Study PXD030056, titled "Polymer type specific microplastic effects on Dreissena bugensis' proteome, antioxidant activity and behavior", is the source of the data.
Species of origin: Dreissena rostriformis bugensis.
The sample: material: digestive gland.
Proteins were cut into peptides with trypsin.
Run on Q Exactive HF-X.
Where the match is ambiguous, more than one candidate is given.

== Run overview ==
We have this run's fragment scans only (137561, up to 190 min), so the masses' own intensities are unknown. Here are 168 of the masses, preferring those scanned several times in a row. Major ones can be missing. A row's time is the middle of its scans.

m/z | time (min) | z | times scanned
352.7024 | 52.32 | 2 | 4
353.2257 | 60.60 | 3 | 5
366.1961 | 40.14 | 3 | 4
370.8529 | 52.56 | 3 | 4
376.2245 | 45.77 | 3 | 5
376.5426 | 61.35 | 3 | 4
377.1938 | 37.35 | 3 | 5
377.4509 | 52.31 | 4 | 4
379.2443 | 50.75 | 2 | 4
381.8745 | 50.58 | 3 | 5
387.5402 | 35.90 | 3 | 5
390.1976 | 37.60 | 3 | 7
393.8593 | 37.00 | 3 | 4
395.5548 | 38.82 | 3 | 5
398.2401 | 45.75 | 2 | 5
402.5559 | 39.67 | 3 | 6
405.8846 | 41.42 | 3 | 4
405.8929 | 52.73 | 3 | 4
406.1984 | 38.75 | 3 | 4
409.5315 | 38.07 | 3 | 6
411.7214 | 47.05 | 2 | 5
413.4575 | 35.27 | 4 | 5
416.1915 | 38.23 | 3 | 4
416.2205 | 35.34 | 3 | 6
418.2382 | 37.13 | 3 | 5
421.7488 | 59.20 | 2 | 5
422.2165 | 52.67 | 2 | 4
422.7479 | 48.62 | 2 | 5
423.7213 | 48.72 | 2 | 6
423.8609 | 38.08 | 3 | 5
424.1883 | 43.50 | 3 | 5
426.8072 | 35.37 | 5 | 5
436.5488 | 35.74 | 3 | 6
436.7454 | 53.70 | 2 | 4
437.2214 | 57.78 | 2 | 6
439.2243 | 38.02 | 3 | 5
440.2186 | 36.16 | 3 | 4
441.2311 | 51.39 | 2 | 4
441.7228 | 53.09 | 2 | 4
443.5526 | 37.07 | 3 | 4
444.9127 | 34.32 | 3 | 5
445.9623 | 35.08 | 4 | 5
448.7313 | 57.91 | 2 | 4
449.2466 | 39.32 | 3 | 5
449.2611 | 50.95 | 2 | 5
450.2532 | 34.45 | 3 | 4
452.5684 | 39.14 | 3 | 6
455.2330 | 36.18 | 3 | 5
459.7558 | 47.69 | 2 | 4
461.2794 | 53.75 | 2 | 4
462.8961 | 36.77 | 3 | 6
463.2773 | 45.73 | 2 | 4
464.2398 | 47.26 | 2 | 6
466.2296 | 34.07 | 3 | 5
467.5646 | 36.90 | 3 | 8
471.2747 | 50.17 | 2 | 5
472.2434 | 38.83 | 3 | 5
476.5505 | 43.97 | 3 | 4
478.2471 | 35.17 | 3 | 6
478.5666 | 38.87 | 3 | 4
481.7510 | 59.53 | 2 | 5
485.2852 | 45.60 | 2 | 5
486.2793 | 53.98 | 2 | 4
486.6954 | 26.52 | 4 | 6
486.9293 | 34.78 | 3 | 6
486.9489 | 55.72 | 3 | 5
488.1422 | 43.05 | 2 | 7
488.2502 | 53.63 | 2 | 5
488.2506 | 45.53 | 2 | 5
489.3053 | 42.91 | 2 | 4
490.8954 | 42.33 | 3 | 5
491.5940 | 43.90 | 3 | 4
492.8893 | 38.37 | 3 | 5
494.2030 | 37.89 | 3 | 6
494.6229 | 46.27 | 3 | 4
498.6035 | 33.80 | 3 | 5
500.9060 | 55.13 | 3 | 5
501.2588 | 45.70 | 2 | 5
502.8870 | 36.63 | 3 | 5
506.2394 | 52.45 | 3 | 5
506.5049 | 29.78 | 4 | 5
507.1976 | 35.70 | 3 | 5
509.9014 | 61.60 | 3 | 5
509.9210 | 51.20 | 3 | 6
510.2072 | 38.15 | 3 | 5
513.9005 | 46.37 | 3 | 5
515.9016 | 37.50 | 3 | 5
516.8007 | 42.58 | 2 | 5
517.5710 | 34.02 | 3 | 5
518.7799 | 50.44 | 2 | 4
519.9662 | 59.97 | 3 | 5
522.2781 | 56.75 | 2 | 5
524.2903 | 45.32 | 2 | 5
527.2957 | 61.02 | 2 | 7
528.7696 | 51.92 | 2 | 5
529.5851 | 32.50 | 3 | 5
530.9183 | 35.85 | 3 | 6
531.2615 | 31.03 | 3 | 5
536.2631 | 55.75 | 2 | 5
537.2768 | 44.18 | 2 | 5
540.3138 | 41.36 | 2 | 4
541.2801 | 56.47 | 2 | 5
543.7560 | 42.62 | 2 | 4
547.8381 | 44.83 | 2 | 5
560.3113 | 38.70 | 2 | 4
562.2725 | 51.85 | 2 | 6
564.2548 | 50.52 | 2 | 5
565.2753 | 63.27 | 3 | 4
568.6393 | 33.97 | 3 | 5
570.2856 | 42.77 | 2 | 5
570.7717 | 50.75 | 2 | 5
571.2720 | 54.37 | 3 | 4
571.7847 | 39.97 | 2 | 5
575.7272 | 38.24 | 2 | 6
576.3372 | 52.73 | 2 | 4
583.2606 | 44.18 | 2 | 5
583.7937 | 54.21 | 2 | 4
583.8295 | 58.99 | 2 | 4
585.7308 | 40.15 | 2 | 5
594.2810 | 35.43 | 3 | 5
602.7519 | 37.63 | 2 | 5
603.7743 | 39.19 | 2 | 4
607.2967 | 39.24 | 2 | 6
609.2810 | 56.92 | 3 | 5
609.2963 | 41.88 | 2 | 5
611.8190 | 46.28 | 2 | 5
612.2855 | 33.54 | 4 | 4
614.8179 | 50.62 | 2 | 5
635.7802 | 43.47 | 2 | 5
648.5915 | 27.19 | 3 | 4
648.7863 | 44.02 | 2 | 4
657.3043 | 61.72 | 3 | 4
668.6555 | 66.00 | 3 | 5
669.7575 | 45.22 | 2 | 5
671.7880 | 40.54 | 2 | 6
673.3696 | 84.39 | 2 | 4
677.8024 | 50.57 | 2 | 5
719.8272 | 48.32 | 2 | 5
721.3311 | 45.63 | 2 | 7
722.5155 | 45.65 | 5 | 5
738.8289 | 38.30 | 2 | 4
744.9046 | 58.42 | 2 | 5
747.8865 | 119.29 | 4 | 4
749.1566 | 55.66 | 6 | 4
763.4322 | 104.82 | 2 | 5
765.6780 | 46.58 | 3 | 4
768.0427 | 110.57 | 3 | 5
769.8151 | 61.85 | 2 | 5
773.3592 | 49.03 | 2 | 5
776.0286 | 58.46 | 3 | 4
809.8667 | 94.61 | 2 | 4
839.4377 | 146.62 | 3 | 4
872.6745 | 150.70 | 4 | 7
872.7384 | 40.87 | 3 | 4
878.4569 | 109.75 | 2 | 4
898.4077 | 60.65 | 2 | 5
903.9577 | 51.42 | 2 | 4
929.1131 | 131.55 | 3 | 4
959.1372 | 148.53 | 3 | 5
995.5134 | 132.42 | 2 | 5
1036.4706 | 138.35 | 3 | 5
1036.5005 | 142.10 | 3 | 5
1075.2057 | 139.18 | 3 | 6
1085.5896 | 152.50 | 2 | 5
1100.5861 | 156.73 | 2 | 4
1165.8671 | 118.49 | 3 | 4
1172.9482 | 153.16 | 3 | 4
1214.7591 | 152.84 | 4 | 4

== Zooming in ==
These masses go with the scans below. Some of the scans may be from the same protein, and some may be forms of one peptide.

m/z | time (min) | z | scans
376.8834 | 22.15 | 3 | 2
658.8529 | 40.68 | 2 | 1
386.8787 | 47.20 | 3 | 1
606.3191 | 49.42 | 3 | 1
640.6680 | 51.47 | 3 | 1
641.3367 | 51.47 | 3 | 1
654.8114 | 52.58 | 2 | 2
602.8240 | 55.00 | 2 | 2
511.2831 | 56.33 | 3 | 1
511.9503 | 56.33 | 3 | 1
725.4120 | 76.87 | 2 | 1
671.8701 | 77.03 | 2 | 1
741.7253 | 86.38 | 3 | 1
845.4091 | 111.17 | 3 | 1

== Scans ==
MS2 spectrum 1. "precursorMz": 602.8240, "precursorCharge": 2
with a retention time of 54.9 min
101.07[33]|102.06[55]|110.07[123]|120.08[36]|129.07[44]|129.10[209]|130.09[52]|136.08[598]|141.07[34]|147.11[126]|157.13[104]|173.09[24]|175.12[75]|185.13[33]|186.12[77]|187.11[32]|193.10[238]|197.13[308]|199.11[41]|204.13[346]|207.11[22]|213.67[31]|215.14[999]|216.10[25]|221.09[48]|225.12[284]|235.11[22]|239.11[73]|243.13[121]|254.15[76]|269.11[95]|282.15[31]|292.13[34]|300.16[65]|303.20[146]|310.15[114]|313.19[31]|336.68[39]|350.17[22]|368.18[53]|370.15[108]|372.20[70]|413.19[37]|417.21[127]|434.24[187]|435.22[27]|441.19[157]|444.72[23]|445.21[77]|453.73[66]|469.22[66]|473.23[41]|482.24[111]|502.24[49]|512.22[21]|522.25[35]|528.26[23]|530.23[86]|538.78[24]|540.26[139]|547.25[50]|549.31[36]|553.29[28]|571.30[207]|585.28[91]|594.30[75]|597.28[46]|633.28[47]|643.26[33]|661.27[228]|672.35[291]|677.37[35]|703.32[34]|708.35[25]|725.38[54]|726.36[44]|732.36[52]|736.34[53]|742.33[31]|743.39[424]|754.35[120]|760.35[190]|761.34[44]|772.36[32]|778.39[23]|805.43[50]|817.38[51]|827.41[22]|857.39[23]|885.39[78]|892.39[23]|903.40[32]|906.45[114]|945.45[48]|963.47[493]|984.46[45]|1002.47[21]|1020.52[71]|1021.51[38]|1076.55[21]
First choice: no peptide assigned

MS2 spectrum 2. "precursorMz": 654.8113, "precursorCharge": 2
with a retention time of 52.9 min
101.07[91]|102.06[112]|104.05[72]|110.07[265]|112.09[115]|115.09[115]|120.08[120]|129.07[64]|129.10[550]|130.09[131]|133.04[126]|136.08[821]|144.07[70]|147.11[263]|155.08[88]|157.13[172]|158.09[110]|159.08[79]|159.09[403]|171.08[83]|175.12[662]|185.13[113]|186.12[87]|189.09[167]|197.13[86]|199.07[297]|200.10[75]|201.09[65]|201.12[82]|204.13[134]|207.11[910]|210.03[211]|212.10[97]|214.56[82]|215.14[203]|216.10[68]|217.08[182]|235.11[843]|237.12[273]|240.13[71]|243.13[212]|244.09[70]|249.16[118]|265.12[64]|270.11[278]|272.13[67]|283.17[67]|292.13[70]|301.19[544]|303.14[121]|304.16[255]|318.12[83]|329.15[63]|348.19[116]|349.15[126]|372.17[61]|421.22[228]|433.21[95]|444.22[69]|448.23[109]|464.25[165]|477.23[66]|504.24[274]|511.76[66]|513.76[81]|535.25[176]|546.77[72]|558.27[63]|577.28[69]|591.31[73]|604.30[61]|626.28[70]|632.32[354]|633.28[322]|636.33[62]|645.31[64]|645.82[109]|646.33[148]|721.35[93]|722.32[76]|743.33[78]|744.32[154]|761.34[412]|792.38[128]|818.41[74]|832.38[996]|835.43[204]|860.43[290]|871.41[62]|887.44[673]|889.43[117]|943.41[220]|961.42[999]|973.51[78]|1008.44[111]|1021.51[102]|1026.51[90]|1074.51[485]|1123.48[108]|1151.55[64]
First choice: AYIEAQEAEER
Estimated confidence: fairly high, 90%
Marked peaks: imm. Q at 101.07, imm. E at 102.06, imm. R-NH3 at 112.09, imm. Y at 136.08, y1-NH3 at 158.09, y1 at 175.12, internal AQ at 200.10, internal EA at 201.09, a2 at 207.11, internal IE-CO at 215.14, b2 at 235.11, internal IE at 243.13, y2 at 304.16, internal EAQ at 329.15, b3 at 348.19, y6-H2O++ at 372.17, y3 at 433.21, b4 at 477.23, y4 at 504.24, y5 at 633.28, y6-H2O at 743.33, y6-NH3 at 744.32, y6 at 761.34, y7 at 832.38, y8-H2O at 943.41, y8 at 961.42, y9 at 1074.51
Probably mixed in: TYRPNVELC(cam)R, 2+, precursor 654.33. Ions: b2 at 265.12, b3 at 421.22, y3 at 448.23, b5 at 632.32, y7 at 887.44, b8 at 973.51

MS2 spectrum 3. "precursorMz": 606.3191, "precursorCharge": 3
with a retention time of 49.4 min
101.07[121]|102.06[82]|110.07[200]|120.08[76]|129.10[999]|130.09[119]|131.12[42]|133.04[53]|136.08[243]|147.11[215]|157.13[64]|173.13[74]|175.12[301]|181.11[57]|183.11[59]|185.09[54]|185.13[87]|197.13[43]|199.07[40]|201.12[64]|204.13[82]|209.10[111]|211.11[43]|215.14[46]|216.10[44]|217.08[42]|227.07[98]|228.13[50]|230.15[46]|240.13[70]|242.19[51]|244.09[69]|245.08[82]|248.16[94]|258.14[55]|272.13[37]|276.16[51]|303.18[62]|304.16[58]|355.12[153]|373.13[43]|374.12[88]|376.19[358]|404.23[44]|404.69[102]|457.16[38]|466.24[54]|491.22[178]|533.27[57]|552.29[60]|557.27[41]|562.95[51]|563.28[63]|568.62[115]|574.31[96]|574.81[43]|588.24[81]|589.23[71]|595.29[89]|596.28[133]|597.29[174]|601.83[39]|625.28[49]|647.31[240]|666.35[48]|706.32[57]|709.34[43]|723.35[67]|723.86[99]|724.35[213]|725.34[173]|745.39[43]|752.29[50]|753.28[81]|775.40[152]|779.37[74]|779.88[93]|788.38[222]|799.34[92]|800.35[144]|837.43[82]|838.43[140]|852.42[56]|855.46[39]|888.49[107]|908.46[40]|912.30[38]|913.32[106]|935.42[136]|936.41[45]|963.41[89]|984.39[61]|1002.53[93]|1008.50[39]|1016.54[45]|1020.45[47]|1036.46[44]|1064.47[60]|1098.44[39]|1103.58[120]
First choice: IKEDEVSQLKNETQR
Estimated confidence: high, 99%
Marked peaks: imm. Q at 101.07, imm. E at 102.06, y1 at 175.12, b2 at 242.19, y2 at 303.18, internal EDE at 374.12, y3 at 404.23, y4 at 533.27, y9++ at 552.29, y14+++ at 568.62, b5-H2O at 597.29, y10++ at 601.83, y5 at 647.31, y11++ at 666.35, y12++ at 723.86, y6 at 775.40, y13-H2O++ at 779.37, y13-NH3++ at 779.88, y13++ at 788.38, y14++ at 852.42, y7 at 888.49, y8 at 1016.54, y9 at 1103.58

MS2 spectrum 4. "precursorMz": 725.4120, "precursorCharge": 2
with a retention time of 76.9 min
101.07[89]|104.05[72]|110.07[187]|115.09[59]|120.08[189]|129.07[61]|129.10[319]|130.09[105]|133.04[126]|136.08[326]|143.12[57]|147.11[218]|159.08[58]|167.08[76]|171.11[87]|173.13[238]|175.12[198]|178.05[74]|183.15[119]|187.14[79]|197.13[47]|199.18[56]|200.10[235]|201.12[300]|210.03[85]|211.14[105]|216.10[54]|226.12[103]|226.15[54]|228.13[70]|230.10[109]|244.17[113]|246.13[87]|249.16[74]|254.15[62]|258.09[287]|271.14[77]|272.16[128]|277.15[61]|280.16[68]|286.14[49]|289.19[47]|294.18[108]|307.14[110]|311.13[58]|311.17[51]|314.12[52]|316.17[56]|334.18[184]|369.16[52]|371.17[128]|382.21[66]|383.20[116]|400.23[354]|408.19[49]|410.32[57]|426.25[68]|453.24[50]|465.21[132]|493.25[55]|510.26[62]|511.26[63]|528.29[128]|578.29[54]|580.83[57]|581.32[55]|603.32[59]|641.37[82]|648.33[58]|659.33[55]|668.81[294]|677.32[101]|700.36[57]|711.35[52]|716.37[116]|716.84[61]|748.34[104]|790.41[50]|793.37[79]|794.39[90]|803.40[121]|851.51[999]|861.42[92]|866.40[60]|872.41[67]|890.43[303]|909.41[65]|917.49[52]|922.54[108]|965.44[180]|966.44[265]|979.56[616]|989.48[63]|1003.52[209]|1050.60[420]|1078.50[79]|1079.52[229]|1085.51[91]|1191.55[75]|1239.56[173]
First choice: SLAQAGAPLIQPQR
Estimated confidence: high, 99%
Marked peaks: imm. Q at 101.07, a2 at 173.13, y1 at 175.12, internal AGA at 200.10, b2 at 201.12, internal GAP at 226.12, a3 at 244.17, b3-H2O at 254.15, internal AQA at 271.14, b3 at 272.16, b4-H2O at 382.21, y3-NH3 at 383.20, y3 at 400.23, y7++ at 426.25, b5-H2O at 453.24, b6-H2O at 510.26, b6-NH3 at 511.26, b6 at 528.29, y11-NH3++ at 581.32, y5 at 641.37, y7 at 851.51, b10 at 922.54, y9 at 979.56, b11 at 1050.60

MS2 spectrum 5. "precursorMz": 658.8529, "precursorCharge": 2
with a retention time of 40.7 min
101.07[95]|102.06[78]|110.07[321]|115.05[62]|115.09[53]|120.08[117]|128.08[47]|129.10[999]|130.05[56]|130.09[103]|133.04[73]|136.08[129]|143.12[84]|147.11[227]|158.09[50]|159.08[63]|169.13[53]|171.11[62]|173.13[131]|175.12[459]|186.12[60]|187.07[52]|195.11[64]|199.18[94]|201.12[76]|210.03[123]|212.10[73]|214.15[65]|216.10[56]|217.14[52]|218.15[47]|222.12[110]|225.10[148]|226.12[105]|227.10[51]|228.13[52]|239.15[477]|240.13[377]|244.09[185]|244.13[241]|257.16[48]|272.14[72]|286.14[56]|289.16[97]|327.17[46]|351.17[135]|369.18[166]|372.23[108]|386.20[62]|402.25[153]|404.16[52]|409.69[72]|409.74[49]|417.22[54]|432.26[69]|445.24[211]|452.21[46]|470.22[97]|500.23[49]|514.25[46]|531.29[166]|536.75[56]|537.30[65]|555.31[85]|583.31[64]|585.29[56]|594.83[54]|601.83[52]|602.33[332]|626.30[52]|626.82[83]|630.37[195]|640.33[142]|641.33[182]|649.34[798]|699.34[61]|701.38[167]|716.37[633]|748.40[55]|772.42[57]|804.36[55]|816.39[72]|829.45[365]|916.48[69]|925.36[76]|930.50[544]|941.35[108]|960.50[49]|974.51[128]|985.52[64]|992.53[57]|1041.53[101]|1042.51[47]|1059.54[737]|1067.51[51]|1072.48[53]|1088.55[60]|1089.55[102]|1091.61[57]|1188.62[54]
First choice: QKETLNAELNR via the M+1 peak
Estimated confidence: high, 99%
Marked peaks: a1 at 101.07, imm. E at 102.06, y1-NH3 at 158.09, y1 at 175.12, internal LN at 228.13, b2-H2O at 239.15, b2-NH3 at 240.13, b2 at 257.16, y2-NH3 at 272.14, y2 at 289.16, b3-NH3 at 369.18, b3 at 386.20, y3 at 402.25, b4-NH3 at 470.22, y4 at 531.29, b5-NH3 at 583.31, y5-NH3 at 585.29, y5 at 602.33, prec-H2O++ at 649.34, y6-NH3 at 699.34, y6 at 716.37, y7 at 829.45, y8 at 930.50, y9-H2O at 1041.53, y9-NH3 at 1042.51, y9 at 1059.54

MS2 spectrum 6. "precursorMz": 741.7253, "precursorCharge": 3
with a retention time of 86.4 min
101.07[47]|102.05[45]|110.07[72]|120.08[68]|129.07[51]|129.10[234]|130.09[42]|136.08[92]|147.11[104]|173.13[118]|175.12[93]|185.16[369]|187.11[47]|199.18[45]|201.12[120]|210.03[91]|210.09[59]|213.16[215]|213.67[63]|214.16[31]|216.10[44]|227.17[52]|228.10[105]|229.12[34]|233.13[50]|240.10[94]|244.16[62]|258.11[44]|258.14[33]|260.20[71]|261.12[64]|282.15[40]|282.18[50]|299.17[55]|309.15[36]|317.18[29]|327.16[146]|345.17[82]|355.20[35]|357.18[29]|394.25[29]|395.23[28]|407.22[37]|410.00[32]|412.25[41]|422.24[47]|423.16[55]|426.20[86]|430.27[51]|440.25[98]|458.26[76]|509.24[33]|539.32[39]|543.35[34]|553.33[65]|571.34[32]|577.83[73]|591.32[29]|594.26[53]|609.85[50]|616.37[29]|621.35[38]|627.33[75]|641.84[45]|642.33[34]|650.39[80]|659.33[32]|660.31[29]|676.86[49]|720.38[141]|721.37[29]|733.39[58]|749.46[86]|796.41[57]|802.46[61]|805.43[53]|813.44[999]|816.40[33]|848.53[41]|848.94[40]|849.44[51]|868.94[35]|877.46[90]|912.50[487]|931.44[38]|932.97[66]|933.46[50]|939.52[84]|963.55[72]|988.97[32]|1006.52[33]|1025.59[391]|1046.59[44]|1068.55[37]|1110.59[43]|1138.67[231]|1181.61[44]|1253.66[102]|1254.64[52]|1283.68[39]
First choice: LVEQGSGLSVGQEHSVNELLK
Estimated confidence: high, 99%
Marked peaks: imm. Q at 101.07, imm. E at 102.05, imm. H at 110.07, y1-H2O at 129.10, y1-NH3 at 130.09, y1 at 147.11, a2 at 185.16, b2 at 213.16, internal SGL at 258.14, y2 at 260.20, internal SGLS at 345.17, internal VEQ at 357.18, y5 at 616.37, y11++ at 627.33, y12++ at 676.86, y13++ at 720.38, y7 at 802.46, y15++ at 805.43, y16++ at 848.94, y16++ M+1 at 849.44, y17-NH3++ at 868.94, y17++ at 877.46, y18-NH3++ at 932.97, y8 at 939.52, y9 at 1068.55, y11 at 1253.66
Probably mixed in: TVTAM(ox)DVVYALKR, 2+, precursor 741.90. Ions: y1 at 175.12, b2 at 201.12, y5 at 650.39, y6 at 749.46, y7 at 848.53, y9 at 1110.59

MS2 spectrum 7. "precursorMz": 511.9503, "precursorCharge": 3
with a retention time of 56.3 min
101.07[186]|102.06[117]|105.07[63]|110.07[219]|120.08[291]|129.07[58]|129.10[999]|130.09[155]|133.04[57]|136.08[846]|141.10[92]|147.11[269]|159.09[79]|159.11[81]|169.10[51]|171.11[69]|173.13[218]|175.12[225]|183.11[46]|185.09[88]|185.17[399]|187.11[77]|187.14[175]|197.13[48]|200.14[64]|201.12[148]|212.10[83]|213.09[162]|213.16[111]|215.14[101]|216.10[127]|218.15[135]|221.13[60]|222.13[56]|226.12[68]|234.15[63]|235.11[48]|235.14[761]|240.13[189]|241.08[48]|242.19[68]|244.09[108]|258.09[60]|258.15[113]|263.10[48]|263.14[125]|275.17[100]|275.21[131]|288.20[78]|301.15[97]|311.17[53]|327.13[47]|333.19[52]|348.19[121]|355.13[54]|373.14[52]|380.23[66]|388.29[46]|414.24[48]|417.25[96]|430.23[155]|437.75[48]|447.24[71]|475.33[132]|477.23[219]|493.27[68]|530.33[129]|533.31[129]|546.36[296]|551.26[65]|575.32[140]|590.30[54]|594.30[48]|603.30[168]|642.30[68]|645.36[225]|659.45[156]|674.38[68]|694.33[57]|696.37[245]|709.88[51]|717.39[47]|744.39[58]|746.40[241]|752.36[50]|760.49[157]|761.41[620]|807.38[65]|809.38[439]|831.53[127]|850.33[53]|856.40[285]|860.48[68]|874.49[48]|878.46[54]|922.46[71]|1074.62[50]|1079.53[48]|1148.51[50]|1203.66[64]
First choice: LSQEDQATIASLKK via the M+2 peak
Estimated confidence: high, 99%
Marked peaks: imm. Q at 101.07, imm. E at 102.06, y1-H2O at 129.10, y1-NH3 at 130.09, y1 at 147.11, a2 at 173.13, b2-H2O at 183.11, b2 at 201.12, y2 at 275.21, b3-H2O at 311.17, y3 at 388.29, y4 at 475.33, y5 at 546.36, y6 at 659.45, y13++ at 709.88, y7 at 760.49, y8 at 831.53, y10 at 1074.62, y11 at 1203.66

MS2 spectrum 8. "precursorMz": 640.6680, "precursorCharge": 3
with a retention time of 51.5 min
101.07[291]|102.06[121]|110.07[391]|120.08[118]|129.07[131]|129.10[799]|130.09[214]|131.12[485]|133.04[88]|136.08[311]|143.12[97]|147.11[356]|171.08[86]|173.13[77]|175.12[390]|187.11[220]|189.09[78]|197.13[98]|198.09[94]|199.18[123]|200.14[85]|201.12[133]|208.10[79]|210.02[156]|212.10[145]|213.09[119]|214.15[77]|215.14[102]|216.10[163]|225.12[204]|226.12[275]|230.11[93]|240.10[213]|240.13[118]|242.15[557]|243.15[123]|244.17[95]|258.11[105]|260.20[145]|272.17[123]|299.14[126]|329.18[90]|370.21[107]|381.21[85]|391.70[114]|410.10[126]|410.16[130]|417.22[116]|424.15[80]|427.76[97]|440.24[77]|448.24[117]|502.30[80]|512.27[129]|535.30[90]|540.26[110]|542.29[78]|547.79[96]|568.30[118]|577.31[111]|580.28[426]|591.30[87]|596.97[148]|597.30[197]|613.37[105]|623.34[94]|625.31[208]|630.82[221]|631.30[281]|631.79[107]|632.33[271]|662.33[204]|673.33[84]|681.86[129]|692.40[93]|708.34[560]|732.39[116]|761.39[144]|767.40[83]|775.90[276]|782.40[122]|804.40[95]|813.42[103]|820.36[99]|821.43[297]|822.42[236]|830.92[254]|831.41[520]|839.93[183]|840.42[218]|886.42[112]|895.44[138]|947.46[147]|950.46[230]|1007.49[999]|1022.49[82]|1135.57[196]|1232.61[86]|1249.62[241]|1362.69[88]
First choice: IQQSTLNKGEIQYNQR
Estimated confidence: high, 99%
Marked peaks: imm. Q at 101.07, imm. E at 102.06, imm. Y at 136.08, y1 at 175.12, a2 at 214.15, b2-NH3 at 225.12, b2 at 242.15, internal TLN at 329.18, b3 at 370.21, y3 at 417.22, y9++ at 568.30, y4 at 580.28, y10++ at 625.31, y11++ at 681.86, y5 at 708.34, y12++ at 732.39, b7-H2O at 767.40, y13++ at 775.90, y6-NH3 at 804.40, y6 at 821.43, y14-H2O++ at 830.92, y14-NH3++ at 831.41, y14++ at 839.93, y14++ M+1 at 840.42, y15-NH3++ at 895.44, y7 at 950.46, y8 at 1007.49, y9 at 1135.57, y10-NH3 at 1232.61, y10 at 1249.62, y11 at 1362.69

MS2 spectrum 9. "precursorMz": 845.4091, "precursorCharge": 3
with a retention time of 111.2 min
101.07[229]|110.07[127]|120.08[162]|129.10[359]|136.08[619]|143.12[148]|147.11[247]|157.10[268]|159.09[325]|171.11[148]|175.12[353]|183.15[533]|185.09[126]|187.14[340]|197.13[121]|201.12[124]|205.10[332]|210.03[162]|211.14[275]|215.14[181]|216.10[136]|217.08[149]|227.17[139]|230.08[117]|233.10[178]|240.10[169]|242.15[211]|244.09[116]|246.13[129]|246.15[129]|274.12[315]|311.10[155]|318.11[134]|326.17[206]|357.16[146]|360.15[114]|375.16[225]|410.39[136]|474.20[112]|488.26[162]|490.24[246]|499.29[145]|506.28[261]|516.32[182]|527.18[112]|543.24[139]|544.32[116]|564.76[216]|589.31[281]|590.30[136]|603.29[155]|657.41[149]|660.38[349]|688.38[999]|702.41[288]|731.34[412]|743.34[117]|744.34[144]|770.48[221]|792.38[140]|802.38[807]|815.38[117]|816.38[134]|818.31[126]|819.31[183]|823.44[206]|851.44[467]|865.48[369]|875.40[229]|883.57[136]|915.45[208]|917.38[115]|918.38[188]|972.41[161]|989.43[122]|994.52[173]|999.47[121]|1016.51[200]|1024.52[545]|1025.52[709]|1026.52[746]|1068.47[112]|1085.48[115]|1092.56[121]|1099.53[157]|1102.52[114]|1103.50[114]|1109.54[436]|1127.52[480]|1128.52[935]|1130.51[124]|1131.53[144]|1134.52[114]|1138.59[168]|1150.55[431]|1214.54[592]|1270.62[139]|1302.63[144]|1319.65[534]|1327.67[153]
First choice: LQNDFENQLISTDTLAQDNQAR
Estimated confidence: high, 99%
Marked peaks: imm. Q at 101.07, imm. F at 120.08, y1 at 175.12, b2 at 242.15, y2 at 246.15, y4 at 488.26, y5 at 603.29, y6 at 731.34, y7 at 802.38, y8 at 915.45, b8-NH3 at 972.41, b8 at 989.43, y9-NH3 at 999.47, y9 at 1016.51, b9-NH3 at 1085.48, b9 at 1102.52, y10 at 1131.53, b11 at 1302.63
Probably mixed in: RGFEVVYM(ox)TDPIDEYSVQQLK, 3+, precursor 845.08. Ions: y1 at 147.11, b4 at 490.24, y4 at 516.32, b5 at 589.31, b6 at 688.38, y6 at 702.41, b7 at 851.44, y7 at 865.48, y8 at 994.52

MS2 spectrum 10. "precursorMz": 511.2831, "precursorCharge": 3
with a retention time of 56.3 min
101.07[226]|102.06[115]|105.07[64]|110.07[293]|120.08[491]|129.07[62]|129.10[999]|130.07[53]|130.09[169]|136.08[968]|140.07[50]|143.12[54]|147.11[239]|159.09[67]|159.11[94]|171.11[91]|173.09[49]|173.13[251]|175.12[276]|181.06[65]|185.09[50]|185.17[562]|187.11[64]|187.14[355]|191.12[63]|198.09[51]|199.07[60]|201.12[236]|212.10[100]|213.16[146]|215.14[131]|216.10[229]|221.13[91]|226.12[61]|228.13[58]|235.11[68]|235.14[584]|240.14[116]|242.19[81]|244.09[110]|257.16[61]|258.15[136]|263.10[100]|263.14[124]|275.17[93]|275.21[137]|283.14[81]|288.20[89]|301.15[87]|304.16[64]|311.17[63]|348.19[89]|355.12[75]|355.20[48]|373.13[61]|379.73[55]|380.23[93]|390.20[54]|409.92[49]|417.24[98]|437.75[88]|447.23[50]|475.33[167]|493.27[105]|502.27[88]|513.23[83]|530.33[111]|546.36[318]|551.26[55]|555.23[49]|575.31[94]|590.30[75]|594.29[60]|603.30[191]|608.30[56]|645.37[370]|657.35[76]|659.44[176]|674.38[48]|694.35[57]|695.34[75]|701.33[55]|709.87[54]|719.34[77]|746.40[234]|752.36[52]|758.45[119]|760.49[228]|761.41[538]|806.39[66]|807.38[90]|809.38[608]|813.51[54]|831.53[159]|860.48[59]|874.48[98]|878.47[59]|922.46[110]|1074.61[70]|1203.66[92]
First choice: LSQEDQATIASLKK
Estimated confidence: high, 99%
Marked peaks: imm. Q at 101.07, imm. E at 102.06, y1-H2O at 129.10, y1-NH3 at 130.09, y1 at 147.11, a2 at 173.13, b2 at 201.12, y2 at 275.21, b3-H2O at 311.17, y4 at 475.33, y5 at 546.36, y12-H2O++ at 657.35, y6 at 659.44, y13++ at 709.87, y7 at 760.49, y8-H2O at 813.51, y8 at 831.53, y10 at 1074.61, y11 at 1203.66

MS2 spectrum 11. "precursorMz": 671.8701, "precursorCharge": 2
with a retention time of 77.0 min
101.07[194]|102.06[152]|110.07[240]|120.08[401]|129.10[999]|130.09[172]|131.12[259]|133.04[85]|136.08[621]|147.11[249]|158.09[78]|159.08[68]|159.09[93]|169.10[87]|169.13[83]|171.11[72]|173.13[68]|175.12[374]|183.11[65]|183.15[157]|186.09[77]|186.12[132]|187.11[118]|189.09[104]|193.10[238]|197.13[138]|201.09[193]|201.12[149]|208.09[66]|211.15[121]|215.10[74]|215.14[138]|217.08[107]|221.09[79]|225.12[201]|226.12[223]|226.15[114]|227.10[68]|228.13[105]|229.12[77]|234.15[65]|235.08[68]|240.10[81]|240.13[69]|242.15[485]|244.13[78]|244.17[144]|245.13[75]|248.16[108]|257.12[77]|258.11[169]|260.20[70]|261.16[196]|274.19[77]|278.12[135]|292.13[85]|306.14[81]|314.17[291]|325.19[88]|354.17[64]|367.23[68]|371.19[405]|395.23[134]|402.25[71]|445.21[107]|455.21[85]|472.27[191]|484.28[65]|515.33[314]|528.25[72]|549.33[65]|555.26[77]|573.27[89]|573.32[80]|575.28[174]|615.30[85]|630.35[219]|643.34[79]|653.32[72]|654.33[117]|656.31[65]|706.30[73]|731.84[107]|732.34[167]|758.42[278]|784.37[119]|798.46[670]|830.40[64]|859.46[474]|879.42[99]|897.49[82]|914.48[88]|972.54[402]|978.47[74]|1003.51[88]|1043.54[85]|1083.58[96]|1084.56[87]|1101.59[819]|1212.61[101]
First choice: IQELTQDIQVR
Estimated confidence: high, 99%
Marked peaks: imm. Q at 101.07, imm. E at 102.06, y1-NH3 at 158.09, y1 at 175.12, b2-NH3 at 225.12, b2 at 242.15, y2 at 274.19, b3-NH3 at 354.17, b3 at 371.19, y3 at 402.25, b4 at 484.28, y4 at 515.33, y5 at 630.35, y6 at 758.42, y7 at 859.46, y8 at 972.54, y9-H2O at 1083.58, y9-NH3 at 1084.56, y9 at 1101.59, y10-NH3 at 1212.61

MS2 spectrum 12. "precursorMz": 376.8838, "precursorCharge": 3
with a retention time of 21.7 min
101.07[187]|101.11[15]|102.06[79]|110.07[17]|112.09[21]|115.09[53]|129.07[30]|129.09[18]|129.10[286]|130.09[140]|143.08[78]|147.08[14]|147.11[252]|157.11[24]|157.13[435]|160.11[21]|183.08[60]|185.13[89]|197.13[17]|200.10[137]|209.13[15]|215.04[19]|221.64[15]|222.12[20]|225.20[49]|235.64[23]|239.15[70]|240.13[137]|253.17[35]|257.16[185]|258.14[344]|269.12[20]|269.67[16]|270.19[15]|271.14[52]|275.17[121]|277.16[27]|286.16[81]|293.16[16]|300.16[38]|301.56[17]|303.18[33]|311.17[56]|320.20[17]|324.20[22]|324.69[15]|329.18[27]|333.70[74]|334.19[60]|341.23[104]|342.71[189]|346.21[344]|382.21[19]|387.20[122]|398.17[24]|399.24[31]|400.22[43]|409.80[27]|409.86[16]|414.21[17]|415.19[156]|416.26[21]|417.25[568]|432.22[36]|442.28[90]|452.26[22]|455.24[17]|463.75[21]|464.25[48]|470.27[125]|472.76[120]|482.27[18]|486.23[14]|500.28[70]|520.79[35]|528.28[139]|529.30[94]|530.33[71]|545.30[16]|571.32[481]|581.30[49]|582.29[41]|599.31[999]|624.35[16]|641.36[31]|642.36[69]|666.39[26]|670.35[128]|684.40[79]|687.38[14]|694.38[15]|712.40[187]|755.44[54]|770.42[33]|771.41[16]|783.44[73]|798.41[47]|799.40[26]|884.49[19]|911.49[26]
First choice: unassigned

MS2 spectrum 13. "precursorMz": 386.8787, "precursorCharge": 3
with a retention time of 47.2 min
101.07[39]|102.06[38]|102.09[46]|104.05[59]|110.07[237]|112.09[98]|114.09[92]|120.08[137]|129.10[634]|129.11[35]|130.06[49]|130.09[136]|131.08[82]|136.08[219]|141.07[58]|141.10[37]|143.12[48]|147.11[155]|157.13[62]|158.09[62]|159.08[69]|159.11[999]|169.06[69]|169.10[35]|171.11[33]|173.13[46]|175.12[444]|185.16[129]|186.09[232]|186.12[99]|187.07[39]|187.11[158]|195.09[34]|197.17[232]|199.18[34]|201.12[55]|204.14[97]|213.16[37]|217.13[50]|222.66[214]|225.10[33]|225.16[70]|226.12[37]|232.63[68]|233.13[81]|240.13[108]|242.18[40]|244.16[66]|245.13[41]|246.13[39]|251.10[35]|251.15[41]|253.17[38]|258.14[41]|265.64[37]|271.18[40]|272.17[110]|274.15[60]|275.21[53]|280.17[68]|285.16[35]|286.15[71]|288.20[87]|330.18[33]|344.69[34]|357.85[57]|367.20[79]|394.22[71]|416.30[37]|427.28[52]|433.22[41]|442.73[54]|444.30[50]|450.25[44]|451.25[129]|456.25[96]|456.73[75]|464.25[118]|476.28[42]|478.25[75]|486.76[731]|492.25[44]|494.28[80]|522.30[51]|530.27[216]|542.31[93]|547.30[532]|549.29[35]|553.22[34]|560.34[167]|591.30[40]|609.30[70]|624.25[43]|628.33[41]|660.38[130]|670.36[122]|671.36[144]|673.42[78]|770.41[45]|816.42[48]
First choice: SVANVEDLRR
Estimated confidence: high, 99%
Marked peaks: imm. E at 102.06, imm. R-NH3 at 112.09, imm. R at 129.11, y1-NH3 at 158.09, a2 at 159.11, b2-H2O at 169.10, y1 at 175.12, b2 at 187.11, y3++ at 222.66, b3-H2O at 240.13, b3 at 258.14, y4++ at 280.17, internal VAN at 285.16, y5++ at 344.69, y6++ at 394.22, y3-NH3 at 427.28, y7-NH3++ at 442.73, y7++ at 451.25, y8-NH3++ at 478.25, y8++ at 486.76, y4-NH3 at 542.31, y5-H2O at 670.36, y6-NH3 at 770.41

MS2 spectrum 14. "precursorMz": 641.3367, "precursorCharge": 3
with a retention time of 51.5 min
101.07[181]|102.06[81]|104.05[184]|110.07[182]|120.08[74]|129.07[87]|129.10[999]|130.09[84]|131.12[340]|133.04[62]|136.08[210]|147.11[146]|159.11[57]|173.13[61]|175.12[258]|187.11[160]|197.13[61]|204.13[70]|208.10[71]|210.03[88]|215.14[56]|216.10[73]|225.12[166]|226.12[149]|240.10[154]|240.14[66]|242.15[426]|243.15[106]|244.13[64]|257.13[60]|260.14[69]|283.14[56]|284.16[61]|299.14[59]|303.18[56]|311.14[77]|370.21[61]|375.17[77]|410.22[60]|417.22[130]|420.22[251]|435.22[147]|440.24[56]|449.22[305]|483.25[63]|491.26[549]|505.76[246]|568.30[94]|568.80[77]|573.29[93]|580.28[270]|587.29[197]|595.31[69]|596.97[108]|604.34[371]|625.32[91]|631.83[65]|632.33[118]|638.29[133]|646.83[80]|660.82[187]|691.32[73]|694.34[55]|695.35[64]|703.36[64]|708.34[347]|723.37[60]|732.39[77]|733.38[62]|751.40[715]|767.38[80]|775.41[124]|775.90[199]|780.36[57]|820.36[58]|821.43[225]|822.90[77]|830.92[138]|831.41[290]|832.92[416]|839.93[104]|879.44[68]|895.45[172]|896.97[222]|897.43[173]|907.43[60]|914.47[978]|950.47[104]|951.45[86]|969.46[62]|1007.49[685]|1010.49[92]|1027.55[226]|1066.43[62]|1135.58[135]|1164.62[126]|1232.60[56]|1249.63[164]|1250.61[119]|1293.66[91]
First choice: IQQSTLNKGEIQYNQR via the M+2 peak
Estimated confidence: high, 99%
Marked peaks: imm. Q at 101.07, imm. E at 102.06, imm. Y at 136.08, y1 at 175.12, b2-NH3 at 225.12, b2 at 242.15, y2 at 303.18, b3 at 370.21, y3 at 417.22, y9++ at 568.30, y4 at 580.28, y10++ at 625.32, y5-NH3 at 691.32, y5 at 708.34, y12-H2O++ at 723.37, y12++ at 732.39, y13-NH3++ at 767.38, y13++ at 775.90, y6 at 821.43, y14-H2O++ at 830.92, y14-NH3++ at 831.41, y14++ at 839.93, y15-NH3++ at 895.45, y7 at 950.47, y8 at 1007.49, y9 at 1135.58, y10-NH3 at 1232.60, y10 at 1249.63

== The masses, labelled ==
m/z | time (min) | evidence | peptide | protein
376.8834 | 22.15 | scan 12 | unknown | -
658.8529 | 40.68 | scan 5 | QKETLNAELNR via the M+1 peak | Cilia- and flagella-associated protein 58 central coiled coil domain-containing protein (A0A9D3YX86)
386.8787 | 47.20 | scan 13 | SVANVEDLRR | Cilia- and flagella-associated protein 58 central coiled coil domain-containing protein (A0A9D3YX86)
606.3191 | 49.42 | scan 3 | IKEDEVSQLKNETQR | Cilia- and flagella-associated protein 58 central coiled coil domain-containing protein (A0A9D3YX86)
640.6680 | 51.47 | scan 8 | IQQSTLNKGEIQYNQR | Cilia- and flagella-associated protein 58 central coiled coil domain-containing protein (A0A9D3YX86)
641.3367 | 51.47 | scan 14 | IQQSTLNKGEIQYNQR via the M+2 peak | Cilia- and flagella-associated protein 58 central coiled coil domain-containing protein (A0A9D3YX86)
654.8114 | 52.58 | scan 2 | AYIEAQEAEER | Cilia- and flagella-associated protein 58 central coiled coil domain-containing protein (A0A9D3YX86)
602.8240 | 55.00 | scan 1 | unknown | -
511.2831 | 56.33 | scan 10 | LSQEDQATIASLKK | Cilia- and flagella-associated protein 58 central coiled coil domain-containing protein (A0A9D3YX86)
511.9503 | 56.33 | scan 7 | LSQEDQATIASLKK via the M+2 peak | Cilia- and flagella-associated protein 58 central coiled coil domain-containing protein (A0A9D3YX86)
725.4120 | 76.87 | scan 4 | SLAQAGAPLIQPQR | Cilia- and flagella-associated protein 58 central coiled coil domain-containing protein (A0A9D3YX86)
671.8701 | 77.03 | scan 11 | IQELTQDIQVR | Cilia- and flagella-associated protein 58 central coiled coil domain-containing protein (A0A9D3YX86)
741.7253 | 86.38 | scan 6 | LVEQGSGLSVGQEHSVNELLK | Cilia- and flagella-associated protein 58 central coiled coil domain-containing protein (A0A9D3YX86)
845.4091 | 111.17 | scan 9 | LQNDFENQLISTDTLAQDNQAR | Cilia- and flagella-associated protein 58 central coiled coil domain-containing protein (A0A9D3YX86)

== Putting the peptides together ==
- Scans 2, 3, 4, 5, 6, 7, 8, 9, 10, 11, 13 and 14: 10 peptides of Cilia- and flagella-associated protein 58 central coiled coil domain-containing protein (DPMN_067415, A0A9D3YX86, Dreissena polymorpha). These scans cover residues 87-100, 136-156, 200-210, 287-308, 314-328, 556-566, 576-586, 636-651, 675-684 and 845-858 of its 878 residues.